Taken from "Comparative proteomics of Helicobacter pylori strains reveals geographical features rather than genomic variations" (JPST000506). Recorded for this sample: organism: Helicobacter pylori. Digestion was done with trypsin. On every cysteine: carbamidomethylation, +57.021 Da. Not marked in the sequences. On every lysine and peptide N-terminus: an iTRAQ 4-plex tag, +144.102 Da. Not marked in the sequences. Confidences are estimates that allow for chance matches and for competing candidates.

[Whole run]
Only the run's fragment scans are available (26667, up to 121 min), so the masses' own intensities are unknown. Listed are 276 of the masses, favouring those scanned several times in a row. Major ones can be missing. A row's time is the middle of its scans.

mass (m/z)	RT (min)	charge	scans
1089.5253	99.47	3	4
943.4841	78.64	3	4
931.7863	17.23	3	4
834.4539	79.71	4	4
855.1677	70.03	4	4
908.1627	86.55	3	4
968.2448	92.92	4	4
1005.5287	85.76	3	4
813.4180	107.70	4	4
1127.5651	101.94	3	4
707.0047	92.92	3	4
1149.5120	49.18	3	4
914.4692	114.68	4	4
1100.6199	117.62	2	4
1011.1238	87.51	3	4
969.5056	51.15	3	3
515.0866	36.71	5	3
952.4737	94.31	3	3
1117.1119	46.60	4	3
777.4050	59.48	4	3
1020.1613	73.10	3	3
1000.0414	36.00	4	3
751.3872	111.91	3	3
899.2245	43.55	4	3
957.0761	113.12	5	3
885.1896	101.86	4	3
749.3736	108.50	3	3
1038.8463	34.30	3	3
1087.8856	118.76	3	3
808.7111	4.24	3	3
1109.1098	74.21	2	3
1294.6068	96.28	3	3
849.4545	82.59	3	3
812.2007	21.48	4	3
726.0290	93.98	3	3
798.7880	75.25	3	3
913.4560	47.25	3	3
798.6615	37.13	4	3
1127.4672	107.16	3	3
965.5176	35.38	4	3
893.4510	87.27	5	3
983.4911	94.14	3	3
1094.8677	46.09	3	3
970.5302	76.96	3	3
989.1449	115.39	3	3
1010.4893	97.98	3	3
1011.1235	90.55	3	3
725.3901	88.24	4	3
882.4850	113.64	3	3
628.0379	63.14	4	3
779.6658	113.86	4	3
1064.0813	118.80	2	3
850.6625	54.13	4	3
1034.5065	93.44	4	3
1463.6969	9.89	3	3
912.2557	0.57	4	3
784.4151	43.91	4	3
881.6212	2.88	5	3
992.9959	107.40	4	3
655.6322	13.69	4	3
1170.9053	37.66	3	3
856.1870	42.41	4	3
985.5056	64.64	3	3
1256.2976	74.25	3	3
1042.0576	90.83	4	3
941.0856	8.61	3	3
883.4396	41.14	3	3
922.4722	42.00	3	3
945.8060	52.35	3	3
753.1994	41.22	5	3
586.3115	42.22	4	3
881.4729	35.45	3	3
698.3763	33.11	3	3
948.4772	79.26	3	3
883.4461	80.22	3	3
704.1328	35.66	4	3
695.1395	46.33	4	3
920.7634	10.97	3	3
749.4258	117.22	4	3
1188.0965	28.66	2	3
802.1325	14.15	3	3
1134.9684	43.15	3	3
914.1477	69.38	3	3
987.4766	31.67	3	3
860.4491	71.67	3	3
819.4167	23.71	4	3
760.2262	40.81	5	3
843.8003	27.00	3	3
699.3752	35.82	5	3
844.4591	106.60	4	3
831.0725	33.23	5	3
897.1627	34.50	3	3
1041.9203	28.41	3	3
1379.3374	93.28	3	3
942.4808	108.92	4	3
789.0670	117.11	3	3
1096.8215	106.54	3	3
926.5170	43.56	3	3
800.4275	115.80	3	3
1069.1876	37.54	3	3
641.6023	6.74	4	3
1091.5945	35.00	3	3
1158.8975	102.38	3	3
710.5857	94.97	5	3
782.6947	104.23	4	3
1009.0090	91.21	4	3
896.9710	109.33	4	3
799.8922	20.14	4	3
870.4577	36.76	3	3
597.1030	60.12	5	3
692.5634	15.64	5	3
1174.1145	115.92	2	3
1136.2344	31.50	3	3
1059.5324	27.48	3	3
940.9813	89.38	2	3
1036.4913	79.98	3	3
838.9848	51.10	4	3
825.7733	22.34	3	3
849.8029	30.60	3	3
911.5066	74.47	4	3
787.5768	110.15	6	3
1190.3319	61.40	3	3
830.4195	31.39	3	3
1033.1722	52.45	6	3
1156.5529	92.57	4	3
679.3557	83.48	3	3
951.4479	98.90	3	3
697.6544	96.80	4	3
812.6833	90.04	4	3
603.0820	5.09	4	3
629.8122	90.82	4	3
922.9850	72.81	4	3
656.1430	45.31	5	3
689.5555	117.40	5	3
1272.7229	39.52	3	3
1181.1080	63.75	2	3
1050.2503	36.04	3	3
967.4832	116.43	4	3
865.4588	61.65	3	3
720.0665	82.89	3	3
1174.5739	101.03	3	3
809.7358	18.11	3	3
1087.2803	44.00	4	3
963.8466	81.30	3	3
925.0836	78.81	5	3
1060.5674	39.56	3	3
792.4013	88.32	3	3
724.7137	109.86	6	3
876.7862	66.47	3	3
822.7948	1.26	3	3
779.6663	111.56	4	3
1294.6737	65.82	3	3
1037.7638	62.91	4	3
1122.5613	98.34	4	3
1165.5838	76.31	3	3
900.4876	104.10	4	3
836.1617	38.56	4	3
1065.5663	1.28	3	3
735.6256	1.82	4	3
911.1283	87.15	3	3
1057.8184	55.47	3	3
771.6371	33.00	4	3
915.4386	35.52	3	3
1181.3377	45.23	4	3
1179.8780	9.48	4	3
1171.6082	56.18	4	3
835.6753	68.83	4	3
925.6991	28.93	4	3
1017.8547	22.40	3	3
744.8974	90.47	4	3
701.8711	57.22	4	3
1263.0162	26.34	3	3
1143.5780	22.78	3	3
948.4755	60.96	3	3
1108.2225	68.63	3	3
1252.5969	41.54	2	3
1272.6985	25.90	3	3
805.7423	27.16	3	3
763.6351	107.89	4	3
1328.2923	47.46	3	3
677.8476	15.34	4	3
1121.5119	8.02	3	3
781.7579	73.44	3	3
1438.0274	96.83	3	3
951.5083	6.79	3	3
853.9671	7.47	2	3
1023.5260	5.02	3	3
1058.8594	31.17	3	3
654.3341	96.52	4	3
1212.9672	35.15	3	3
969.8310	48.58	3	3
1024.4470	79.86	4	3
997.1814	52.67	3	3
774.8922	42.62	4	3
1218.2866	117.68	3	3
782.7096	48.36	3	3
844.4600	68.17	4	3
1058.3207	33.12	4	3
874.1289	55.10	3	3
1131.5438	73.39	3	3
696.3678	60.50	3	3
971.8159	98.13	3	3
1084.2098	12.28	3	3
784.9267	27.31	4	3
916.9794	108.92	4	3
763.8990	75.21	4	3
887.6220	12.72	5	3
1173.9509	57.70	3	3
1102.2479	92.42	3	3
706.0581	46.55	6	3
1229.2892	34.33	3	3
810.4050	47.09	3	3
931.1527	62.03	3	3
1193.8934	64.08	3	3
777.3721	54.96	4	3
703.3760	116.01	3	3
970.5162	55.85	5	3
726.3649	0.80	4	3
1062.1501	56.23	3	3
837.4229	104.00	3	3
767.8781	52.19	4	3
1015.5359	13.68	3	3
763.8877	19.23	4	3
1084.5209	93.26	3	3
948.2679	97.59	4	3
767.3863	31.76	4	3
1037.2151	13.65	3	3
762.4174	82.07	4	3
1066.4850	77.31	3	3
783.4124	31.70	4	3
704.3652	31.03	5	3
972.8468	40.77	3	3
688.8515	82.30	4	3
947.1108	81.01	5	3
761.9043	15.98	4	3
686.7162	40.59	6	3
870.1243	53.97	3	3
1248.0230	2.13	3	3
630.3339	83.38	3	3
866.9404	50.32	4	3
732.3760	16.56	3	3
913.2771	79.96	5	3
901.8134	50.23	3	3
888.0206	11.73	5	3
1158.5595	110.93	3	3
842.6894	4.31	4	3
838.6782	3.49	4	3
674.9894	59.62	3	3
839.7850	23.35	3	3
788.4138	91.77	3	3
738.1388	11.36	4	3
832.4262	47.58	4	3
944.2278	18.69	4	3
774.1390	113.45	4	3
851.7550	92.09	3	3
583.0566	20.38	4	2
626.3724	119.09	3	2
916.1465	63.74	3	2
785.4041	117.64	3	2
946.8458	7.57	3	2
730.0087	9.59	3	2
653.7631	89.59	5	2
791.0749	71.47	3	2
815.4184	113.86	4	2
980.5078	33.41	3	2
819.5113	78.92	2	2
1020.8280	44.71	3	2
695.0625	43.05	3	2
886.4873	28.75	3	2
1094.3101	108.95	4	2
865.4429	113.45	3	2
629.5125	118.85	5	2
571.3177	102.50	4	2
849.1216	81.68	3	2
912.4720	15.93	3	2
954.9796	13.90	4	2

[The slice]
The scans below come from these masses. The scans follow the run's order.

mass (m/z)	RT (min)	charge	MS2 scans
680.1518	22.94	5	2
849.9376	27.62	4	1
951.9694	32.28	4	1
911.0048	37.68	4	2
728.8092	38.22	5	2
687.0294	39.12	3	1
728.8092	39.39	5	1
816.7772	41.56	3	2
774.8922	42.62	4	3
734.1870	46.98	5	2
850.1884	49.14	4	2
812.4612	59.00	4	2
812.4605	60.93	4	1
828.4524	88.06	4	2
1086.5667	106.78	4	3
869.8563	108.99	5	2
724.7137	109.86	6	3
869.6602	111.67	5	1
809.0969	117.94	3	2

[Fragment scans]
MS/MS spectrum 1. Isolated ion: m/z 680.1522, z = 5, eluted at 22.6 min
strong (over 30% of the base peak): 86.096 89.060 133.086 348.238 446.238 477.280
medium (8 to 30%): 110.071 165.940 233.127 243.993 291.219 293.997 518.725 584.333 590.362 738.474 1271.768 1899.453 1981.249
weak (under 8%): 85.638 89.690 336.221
Fragment assignments: 291.219 y1+ | 348.238 y2+ | 477.280 y3+ | 590.362 y4+ | 446.238 b3+ | 86.096 Imm-L/I | 110.071 Imm-H
Peptide call: SVDPNTASPYASYLQYGHIAGIDEILEGK
Probability correct: 60%

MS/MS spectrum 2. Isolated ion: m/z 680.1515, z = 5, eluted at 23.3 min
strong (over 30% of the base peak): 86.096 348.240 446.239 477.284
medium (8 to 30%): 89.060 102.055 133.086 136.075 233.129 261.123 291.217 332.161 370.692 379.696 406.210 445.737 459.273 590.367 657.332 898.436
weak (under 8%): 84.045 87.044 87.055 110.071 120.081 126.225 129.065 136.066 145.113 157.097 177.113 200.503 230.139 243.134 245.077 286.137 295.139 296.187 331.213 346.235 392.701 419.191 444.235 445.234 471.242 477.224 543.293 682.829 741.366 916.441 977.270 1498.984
Fragment assignments: 291.217 y1+ | 348.240 y2+ | 477.284 y3+ | 590.367 y4+ | 331.213 b2+ | 446.239 b3+ | 543.293 b4+ | 657.332 b5+ | 916.441 b8+ | 459.273 y3-H2O+ | 230.139 y3-H2O++ | 741.366 b6-NH3+ | 898.436 b8-H2O+ | 129.065 internal AG | 233.129 internal PY-CO | 243.134 internal EI | 245.077 internal DE | 261.123 internal PY | 332.161 internal PYA | 471.242 internal YGHI | 84.045 Imm-E-H2O | 86.096 Imm-L/I | 87.055 Imm-N | 102.055 Imm-E | 110.071 Imm-H | 136.075 Imm-Y
Peptide call: SVDPNTASPYASYLQYGHIAGIDEILEGK
Probability correct: 90%

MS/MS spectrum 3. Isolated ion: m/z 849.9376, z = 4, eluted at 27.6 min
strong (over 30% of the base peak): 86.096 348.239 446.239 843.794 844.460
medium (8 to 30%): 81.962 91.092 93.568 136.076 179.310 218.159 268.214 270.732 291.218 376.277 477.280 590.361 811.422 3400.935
The same neutral mass as scan 2, at another charge, but 4 min later. Shared peaks include that scan's b3+, y1+, y2+, y3+ and y4+.
Fragment assignments: 291.218 y1+ | 348.239 y2+ | 477.280 y3+ | 590.361 y4+ | 446.239 b3+ | 811.422 b7-H2O+ | 86.096 Imm-L/I | 136.076 Imm-Y
Peptide call: SVDPNTASPYASYLQYGHIAGIDEILEGK
Probability correct: 60%

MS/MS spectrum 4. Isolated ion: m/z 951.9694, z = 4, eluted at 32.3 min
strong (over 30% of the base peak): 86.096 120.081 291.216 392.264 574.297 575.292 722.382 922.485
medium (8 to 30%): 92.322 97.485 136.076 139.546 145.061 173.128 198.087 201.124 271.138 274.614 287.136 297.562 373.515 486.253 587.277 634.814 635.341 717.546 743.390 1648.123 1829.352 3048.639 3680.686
Fragment assignments: 291.216 y1+ | 392.264 y2+ | 722.382 y5+ | 574.297 b4+ | 145.061 internal SG | 173.128 internal SL-CO | 201.124 internal SL | 271.138 internal AAQ | 287.136 internal QAS | 86.096 Imm-L/I | 120.081 Imm-F | 136.076 Imm-Y
Peptide call: SNLDPSNVDSLFYAAQASQALSGCEISISNETK
Probability correct: 60%

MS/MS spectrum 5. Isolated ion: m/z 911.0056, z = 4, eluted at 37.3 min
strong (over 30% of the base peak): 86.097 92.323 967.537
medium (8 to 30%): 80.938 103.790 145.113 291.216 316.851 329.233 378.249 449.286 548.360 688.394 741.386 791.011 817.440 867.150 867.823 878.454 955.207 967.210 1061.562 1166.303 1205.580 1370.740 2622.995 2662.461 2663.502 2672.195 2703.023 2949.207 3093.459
Fragment assignments: 291.216 y1+ | 378.249 y2+ | 449.286 y3+ | 548.360 y4+ | 878.454 y8+ | 967.210 y27+++ | 329.233 b2+ | 741.386 b6+ | 867.150 b24+++ | 86.097 Imm-L/I | 967.537 y27+++ isotope
Peptide call: LAPAEDVRGALALVERNEAPLGIVYGSDAVASK via the M+1 peak
Probability correct: 75%
Also possible: LAPAEDVRGALALVERN[+0.9840]EAPLGIVYGSDAVASK (confidence 10%)

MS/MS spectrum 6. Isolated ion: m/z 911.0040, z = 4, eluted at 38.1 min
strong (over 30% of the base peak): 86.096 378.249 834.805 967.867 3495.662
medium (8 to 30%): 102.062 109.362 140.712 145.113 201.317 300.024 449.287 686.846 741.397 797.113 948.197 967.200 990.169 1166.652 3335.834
Fragment assignments: 378.249 y2+ | 449.287 y3+ | 1166.652 y21++ | 967.200 y27+++ | 741.397 b6+ | 86.096 Imm-L/I
Peptide call: LAPAEDVRGALALVERNEAPLGIVYGSDAVASK via the M+1 peak
Probability correct: 30%
Also possible: QSRPGALAKISPLSSPCSSPLQGTPASSLVSK (confidence 15%); LAPAEDVRGALALVERN[+0.9840]EAPLGIVYGSDAVASK (confidence 10%)

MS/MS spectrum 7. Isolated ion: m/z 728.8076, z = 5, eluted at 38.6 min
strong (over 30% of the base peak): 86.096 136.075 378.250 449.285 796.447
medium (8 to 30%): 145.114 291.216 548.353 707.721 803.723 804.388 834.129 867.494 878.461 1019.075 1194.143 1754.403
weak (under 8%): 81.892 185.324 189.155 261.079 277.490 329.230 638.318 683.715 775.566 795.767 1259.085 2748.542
Fragment assignments: 291.216 y1+ | 378.250 y2+ | 449.285 y3+ | 548.353 y4+ | 878.461 y8+ | 796.447 y15++ | 329.230 b2+ | 683.715 b18+++ | 1194.143 b22++ | 834.129 b23+++ | 86.096 Imm-L/I | 136.075 Imm-Y
Peptide call: LAPAEDVRGALALVERNEAPLGIVYGSDAVASK
Probability correct: 90%

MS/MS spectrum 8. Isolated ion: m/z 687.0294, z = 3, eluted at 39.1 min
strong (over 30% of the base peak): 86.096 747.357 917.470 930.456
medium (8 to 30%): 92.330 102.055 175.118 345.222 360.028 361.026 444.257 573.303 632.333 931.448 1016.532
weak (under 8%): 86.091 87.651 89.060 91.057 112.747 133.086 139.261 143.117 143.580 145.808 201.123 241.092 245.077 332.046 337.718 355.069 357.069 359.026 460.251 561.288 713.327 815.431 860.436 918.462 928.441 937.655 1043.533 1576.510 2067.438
Fragment assignments: 175.118 y1+ | 345.222 y3+ | 460.251 y4+ | 632.333 y6+ | 747.357 y7+ | 860.436 y8+ | 917.470 y9+ | 1016.532 y10+ | 444.257 b3+ | 573.303 b4+ | 815.431 b6+ | 930.456 b7+ | 1043.533 b8+ | 245.077 internal ED | 86.096 Imm-L/I | 102.055 Imm-E
Peptide call: VAEEIEDIVGIDATDAVR
Probability correct: 99%

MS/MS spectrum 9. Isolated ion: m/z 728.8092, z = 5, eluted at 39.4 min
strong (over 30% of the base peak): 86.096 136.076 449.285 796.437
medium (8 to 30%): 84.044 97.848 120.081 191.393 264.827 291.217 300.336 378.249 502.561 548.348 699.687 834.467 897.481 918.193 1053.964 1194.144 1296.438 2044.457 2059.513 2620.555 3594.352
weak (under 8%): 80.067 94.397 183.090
Same precursor as scan 7. Shared peaks include scan 7's b22++, y1+, y2+, y3+, y4+ and y15++.
Fragment assignments: 291.217 y1+ | 378.249 y2+ | 449.285 y3+ | 548.348 y4+ | 796.437 y15++ | 1194.144 b22++ | 84.044 Imm-E-H2O | 86.096 Imm-L/I | 136.076 Imm-Y
Peptide call: LAPAEDVRGALALVERNEAPLGIVYGSDAVASK
Probability correct: 60%

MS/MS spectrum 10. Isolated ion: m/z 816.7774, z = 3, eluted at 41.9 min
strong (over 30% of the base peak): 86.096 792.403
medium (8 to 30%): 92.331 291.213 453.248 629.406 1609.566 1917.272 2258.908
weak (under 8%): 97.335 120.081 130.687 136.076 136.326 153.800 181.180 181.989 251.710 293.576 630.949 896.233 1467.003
Fragment assignments: 291.213 y1+ | 629.406 y4+ | 792.403 b7+ | 86.096 Imm-L/I
Peptide call: M[+15.9949]ITSAAGIISLLDEDEPQLK
Probability correct: 60%

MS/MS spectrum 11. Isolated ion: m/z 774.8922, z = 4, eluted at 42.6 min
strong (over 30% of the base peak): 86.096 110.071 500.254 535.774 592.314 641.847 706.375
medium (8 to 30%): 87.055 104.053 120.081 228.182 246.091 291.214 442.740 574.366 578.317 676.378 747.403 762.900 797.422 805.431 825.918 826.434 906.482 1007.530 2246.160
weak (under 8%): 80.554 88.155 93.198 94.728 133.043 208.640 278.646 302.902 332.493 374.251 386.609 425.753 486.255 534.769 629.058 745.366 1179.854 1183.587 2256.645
Fragment assignments: none
Peptide call: no reliable match

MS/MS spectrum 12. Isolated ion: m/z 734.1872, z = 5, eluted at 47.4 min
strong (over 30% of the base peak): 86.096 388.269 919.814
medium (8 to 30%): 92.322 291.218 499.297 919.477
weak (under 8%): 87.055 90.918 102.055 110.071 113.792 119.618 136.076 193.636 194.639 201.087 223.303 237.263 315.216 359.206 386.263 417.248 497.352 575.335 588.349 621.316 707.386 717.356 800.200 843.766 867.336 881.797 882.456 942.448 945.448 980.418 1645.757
Fragment assignments: none
Peptide call: none found

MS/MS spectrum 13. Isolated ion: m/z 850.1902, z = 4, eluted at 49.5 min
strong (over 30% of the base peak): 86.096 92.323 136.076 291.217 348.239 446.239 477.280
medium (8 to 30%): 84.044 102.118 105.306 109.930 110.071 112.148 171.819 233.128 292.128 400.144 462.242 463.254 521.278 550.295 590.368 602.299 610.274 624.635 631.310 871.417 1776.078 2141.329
Fragment assignments: 291.217 y1+ | 348.239 y2+ | 477.280 y3+ | 590.368 y4+ | 446.239 b3+ | 84.044 Imm-E-H2O | 86.096 Imm-L/I | 110.071 Imm-H | 136.076 Imm-Y
Peptide call: SVDPNTASPYASYLQYGHIAGIDEILEGK via the M+1 peak
Probability correct: 55%

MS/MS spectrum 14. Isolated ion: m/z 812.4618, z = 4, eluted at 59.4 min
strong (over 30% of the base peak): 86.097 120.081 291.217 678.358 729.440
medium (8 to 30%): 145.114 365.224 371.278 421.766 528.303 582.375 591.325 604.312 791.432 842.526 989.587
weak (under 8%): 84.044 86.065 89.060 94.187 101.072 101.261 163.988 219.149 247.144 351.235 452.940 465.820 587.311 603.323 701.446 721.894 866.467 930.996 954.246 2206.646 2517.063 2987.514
Fragment assignments: 291.217 y1+ | 591.325 y4+ | 678.358 y5+ | 791.432 y6+ | 866.467 y13++ | 930.996 y14++ | 371.278 b2+ | 582.375 b4+ | 729.440 b5+ | 842.526 b6+ | 989.587 b7+ | 701.446 a5+ | 219.149 internal FV-CO | 247.144 internal FV | 84.044 Imm-E-H2O | 86.097 Imm-L/I | 101.072 Imm-Q | 120.081 Imm-F
Peptide call: LLPNFIFVANIESKDPQQIISGNEK
Probability correct: 90%

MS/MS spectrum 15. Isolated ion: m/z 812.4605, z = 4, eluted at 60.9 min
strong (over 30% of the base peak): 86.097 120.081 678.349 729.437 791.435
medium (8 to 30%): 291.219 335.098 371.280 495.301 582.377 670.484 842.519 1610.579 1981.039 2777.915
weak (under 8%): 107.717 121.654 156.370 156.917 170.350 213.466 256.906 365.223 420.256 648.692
Same precursor as scan 14, but 2 min later. The peaks in common include that scan's b2+, b4+, b5+, b6+, y1+, y5+ and y6+.
Fragment assignments: 291.219 y1+ | 420.256 y2+ | 678.349 y5+ | 791.435 y6+ | 371.280 b2+ | 582.377 b4+ | 729.437 b5+ | 842.519 b6+ | 86.097 Imm-L/I | 120.081 Imm-F
Peptide call: LLPNFIFVANIESKDPQQIISGNEK
Probability correct: 90%

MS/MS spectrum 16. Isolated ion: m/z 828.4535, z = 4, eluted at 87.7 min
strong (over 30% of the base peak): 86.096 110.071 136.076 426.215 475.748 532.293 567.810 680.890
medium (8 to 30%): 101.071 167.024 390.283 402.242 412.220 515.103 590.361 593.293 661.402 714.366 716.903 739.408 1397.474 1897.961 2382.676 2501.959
Fragment assignments: 402.242 y4+ | 739.408 y7+ | 714.366 b6+ | 426.215 b7++ | 475.748 b8++ | 532.293 b9++ | 567.810 b10++ | 680.890 b12++ | 86.096 Imm-L/I | 101.071 Imm-Q | 110.071 Imm-H
Peptide call: GNGVNQHVLAILAADQQADLSQLASHIGGLR
Probability correct: 90%

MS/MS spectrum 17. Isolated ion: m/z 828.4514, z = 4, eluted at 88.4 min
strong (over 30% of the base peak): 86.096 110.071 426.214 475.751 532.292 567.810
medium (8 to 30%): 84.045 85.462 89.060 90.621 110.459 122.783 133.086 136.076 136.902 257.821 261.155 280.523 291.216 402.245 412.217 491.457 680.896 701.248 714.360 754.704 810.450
The same precursor as scan 16. Shared peaks include scan 16's b6+, b7++, b8++, b9++, b10++, b12++ and y4+.
Fragment assignments: 402.245 y4+ | 810.450 y8+ | 714.360 b6+ | 426.214 b7++ | 475.751 b8++ | 532.292 b9++ | 567.810 b10++ | 680.896 b12++ | 84.045 Imm-Q-NH3 | 86.096 Imm-L/I | 110.071 Imm-H
Peptide call: GNGVNQHVLAILAADQQADLSQLASHIGGLR
Probability correct: 90%

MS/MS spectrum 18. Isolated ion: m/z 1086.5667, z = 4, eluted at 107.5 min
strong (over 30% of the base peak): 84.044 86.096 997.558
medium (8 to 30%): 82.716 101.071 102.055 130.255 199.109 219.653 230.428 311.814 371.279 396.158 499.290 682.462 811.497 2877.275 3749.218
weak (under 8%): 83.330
Fragment assignments: 371.279 b2+ | 682.462 b5+ | 811.497 b6+ | 997.558 b8+ | 199.109 internal PT | 84.044 Imm-E-H2O | 86.096 Imm-L/I | 101.071 Imm-Q | 102.055 Imm-E
Peptide call: IIPTLEEGLQLPSPTATSQLPLESDAVECLNYQHYK
Probability correct: 60%

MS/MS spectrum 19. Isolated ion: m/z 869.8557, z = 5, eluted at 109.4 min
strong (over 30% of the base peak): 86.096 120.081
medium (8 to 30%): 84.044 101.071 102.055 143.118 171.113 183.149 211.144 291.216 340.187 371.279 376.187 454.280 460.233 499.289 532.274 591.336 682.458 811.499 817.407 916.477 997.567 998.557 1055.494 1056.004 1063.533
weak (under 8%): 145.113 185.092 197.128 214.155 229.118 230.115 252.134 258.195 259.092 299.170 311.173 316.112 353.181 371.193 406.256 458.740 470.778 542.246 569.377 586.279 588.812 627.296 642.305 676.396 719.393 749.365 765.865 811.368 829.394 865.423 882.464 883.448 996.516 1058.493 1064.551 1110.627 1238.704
Fragment assignments: 291.216 y1+ | 454.280 y2+ | 591.336 y3+ | 719.393 y4+ | 882.464 y5+ | 996.516 y6+ | 749.365 y10++ | 1055.494 y16++ | 258.195 b1+ | 371.279 b2+ | 569.377 b4+ | 682.458 b5+ | 811.499 b6+ | 997.567 b8+ | 1238.704 b10+ | 865.423 y5-NH3+ | 299.170 internal GLQ | 316.112 internal EEG | 340.187 internal PLE | 371.193 internal PTAT | 542.246 internal PLESD | 586.279 internal PTATSQ | 627.296 internal PTLEEG | 84.044 Imm-E-H2O | 86.096 Imm-L/I | 101.071 Imm-Q | 102.055 Imm-E | 1056.004 y16++ isotope
Peptide call: IIPTLEEGLQLPSPTATSQLPLESDAVECLNYQHYK via the M+2 peak
Probability correct: 85%

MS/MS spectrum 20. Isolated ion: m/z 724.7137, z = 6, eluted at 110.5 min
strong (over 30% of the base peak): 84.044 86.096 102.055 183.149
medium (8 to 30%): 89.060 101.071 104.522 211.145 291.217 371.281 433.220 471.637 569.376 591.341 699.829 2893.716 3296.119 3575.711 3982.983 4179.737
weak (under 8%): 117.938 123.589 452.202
Fragment assignments: 291.217 y1+ | 591.341 y3+ | 699.829 y9++ | 371.281 b2+ | 569.376 b4+ | 433.220 y5-NH3++ | 183.149 internal IP-CO | 211.145 internal IP | 84.044 Imm-E-H2O | 86.096 Imm-L/I | 101.071 Imm-Q | 102.055 Imm-E
Peptide call: IIPTLEEGLQLPSPTATSQLPLESDAVECLNYQHYK
Probability correct: 60%

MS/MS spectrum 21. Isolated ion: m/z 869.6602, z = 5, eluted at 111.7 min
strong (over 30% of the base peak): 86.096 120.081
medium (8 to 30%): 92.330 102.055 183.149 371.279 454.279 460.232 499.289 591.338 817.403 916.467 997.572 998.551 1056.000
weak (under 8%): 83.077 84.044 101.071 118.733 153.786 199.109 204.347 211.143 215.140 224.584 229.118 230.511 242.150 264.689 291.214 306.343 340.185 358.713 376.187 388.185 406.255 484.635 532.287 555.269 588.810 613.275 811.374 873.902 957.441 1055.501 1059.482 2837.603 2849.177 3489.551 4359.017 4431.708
Fragment assignments: 291.214 y1+ | 454.279 y2+ | 591.338 y3+ | 1055.501 y16++ | 371.279 b2+ | 997.572 b8+ | 340.185 internal PLE | 388.185 internal ATSQ | 84.044 Imm-E-H2O | 86.096 Imm-L/I | 101.071 Imm-Q | 102.055 Imm-E | 1056.000 y16++ isotope
Peptide call: IIPTLEEGLQLPSPTATSQLPLESDAVECLNYQHYK via the M+1 peak
Probability correct: 45%
Also possible: IIPTLEEGLQLPSPTATSQLPLESDAVECLN[+0.9840]YQHYK (confidence 5%)

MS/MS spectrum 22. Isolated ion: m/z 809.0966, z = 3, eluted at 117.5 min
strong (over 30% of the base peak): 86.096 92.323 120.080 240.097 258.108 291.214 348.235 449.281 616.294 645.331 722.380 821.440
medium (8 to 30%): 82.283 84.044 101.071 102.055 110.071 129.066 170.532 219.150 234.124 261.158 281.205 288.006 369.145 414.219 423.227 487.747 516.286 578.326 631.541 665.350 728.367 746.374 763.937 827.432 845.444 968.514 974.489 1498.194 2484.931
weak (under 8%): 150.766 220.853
Fragment assignments: 291.214 y1+ | 348.235 y2+ | 449.281 y3+ | 578.326 y4+ | 665.350 y5+ | 722.380 y6+ | 821.440 y7+ | 968.514 y8+ | 516.286 b4+ | 645.331 b5+ | 746.374 b6+ | 845.444 b7+ | 974.489 b8+ | 728.367 b6-H2O+ | 827.432 b7-H2O+ | 240.097 internal EQ-H2O | 258.108 internal EQ | 261.158 internal LF | 84.044 Imm-E-H2O | 86.096 Imm-L/I | 101.071 Imm-Q | 102.055 Imm-E | 120.080 Imm-F
Peptide call: NSAVETVEQELLFVGSETGK
Probability correct: 99%

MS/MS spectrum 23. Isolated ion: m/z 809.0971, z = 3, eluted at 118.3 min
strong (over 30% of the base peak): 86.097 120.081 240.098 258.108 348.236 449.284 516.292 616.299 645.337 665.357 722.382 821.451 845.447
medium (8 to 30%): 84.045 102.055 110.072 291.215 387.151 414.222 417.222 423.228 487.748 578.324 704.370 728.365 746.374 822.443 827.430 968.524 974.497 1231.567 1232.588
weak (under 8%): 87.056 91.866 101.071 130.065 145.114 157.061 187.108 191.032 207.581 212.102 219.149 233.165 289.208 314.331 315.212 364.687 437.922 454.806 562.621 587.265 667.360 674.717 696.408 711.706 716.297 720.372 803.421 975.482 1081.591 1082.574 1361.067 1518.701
The same precursor as scan 22. The peaks in common include that scan's y1+, y2+, y3+, y4+, y5+, y6+, y7+ and y8+.
Fragment assignments: 291.215 y1+ | 348.236 y2+ | 449.284 y3+ | 578.324 y4+ | 665.357 y5+ | 722.382 y6+ | 821.451 y7+ | 968.524 y8+ | 1081.591 y9+ | 417.222 b3+ | 516.292 b4+ | 645.337 b5+ | 746.374 b6+ | 845.447 b7+ | 974.497 b8+ | 704.370 y6-H2O+ | 728.365 b6-H2O+ | 827.430 b7-H2O+ | 803.421 p-NH3+++ | 240.098 internal EQ-H2O | 258.108 internal EQ | 387.151 internal EQE | 84.045 Imm-E-H2O | 86.097 Imm-L/I | 87.056 Imm-N | 101.071 Imm-Q | 102.055 Imm-E | 120.081 Imm-F
Peptide call: NSAVETVEQELLFVGSETGK
Probability correct: 99%

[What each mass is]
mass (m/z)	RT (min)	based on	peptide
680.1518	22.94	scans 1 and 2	SVDPNTASPYASYLQYGHIAGIDEILEGK
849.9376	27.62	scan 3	SVDPNTASPYASYLQYGHIAGIDEILEGK (uncertain)
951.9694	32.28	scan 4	SNLDPSNVDSLFYAAQASQALSGCEISISNETK (uncertain)
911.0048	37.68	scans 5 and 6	LAPAEDVRGALALVERNEAPLGIVYGSDAVASK via the M+1 peak (uncertain)
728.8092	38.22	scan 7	LAPAEDVRGALALVERNEAPLGIVYGSDAVASK
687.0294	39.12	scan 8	VAEEIEDIVGIDATDAVR
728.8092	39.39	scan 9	LAPAEDVRGALALVERNEAPLGIVYGSDAVASK (uncertain)
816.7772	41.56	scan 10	M[+15.9949]ITSAAGIISLLDEDEPQLK (uncertain)
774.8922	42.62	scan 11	unassigned
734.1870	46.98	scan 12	unassigned
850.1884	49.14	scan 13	SVDPNTASPYASYLQYGHIAGIDEILEGK via the M+1 peak (uncertain)
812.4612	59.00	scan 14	LLPNFIFVANIESKDPQQIISGNEK
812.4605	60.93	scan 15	LLPNFIFVANIESKDPQQIISGNEK
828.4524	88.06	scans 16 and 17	GNGVNQHVLAILAADQQADLSQLASHIGGLR
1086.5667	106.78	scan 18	IIPTLEEGLQLPSPTATSQLPLESDAVECLNYQHYK (uncertain)
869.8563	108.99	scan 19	IIPTLEEGLQLPSPTATSQLPLESDAVECLNYQHYK via the M+2 peak
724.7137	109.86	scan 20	IIPTLEEGLQLPSPTATSQLPLESDAVECLNYQHYK (uncertain)
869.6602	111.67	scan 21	IIPTLEEGLQLPSPTATSQLPLESDAVECLNYQHYK via the M+1 peak (only a guess)
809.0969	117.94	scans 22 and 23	NSAVETVEQELLFVGSETGK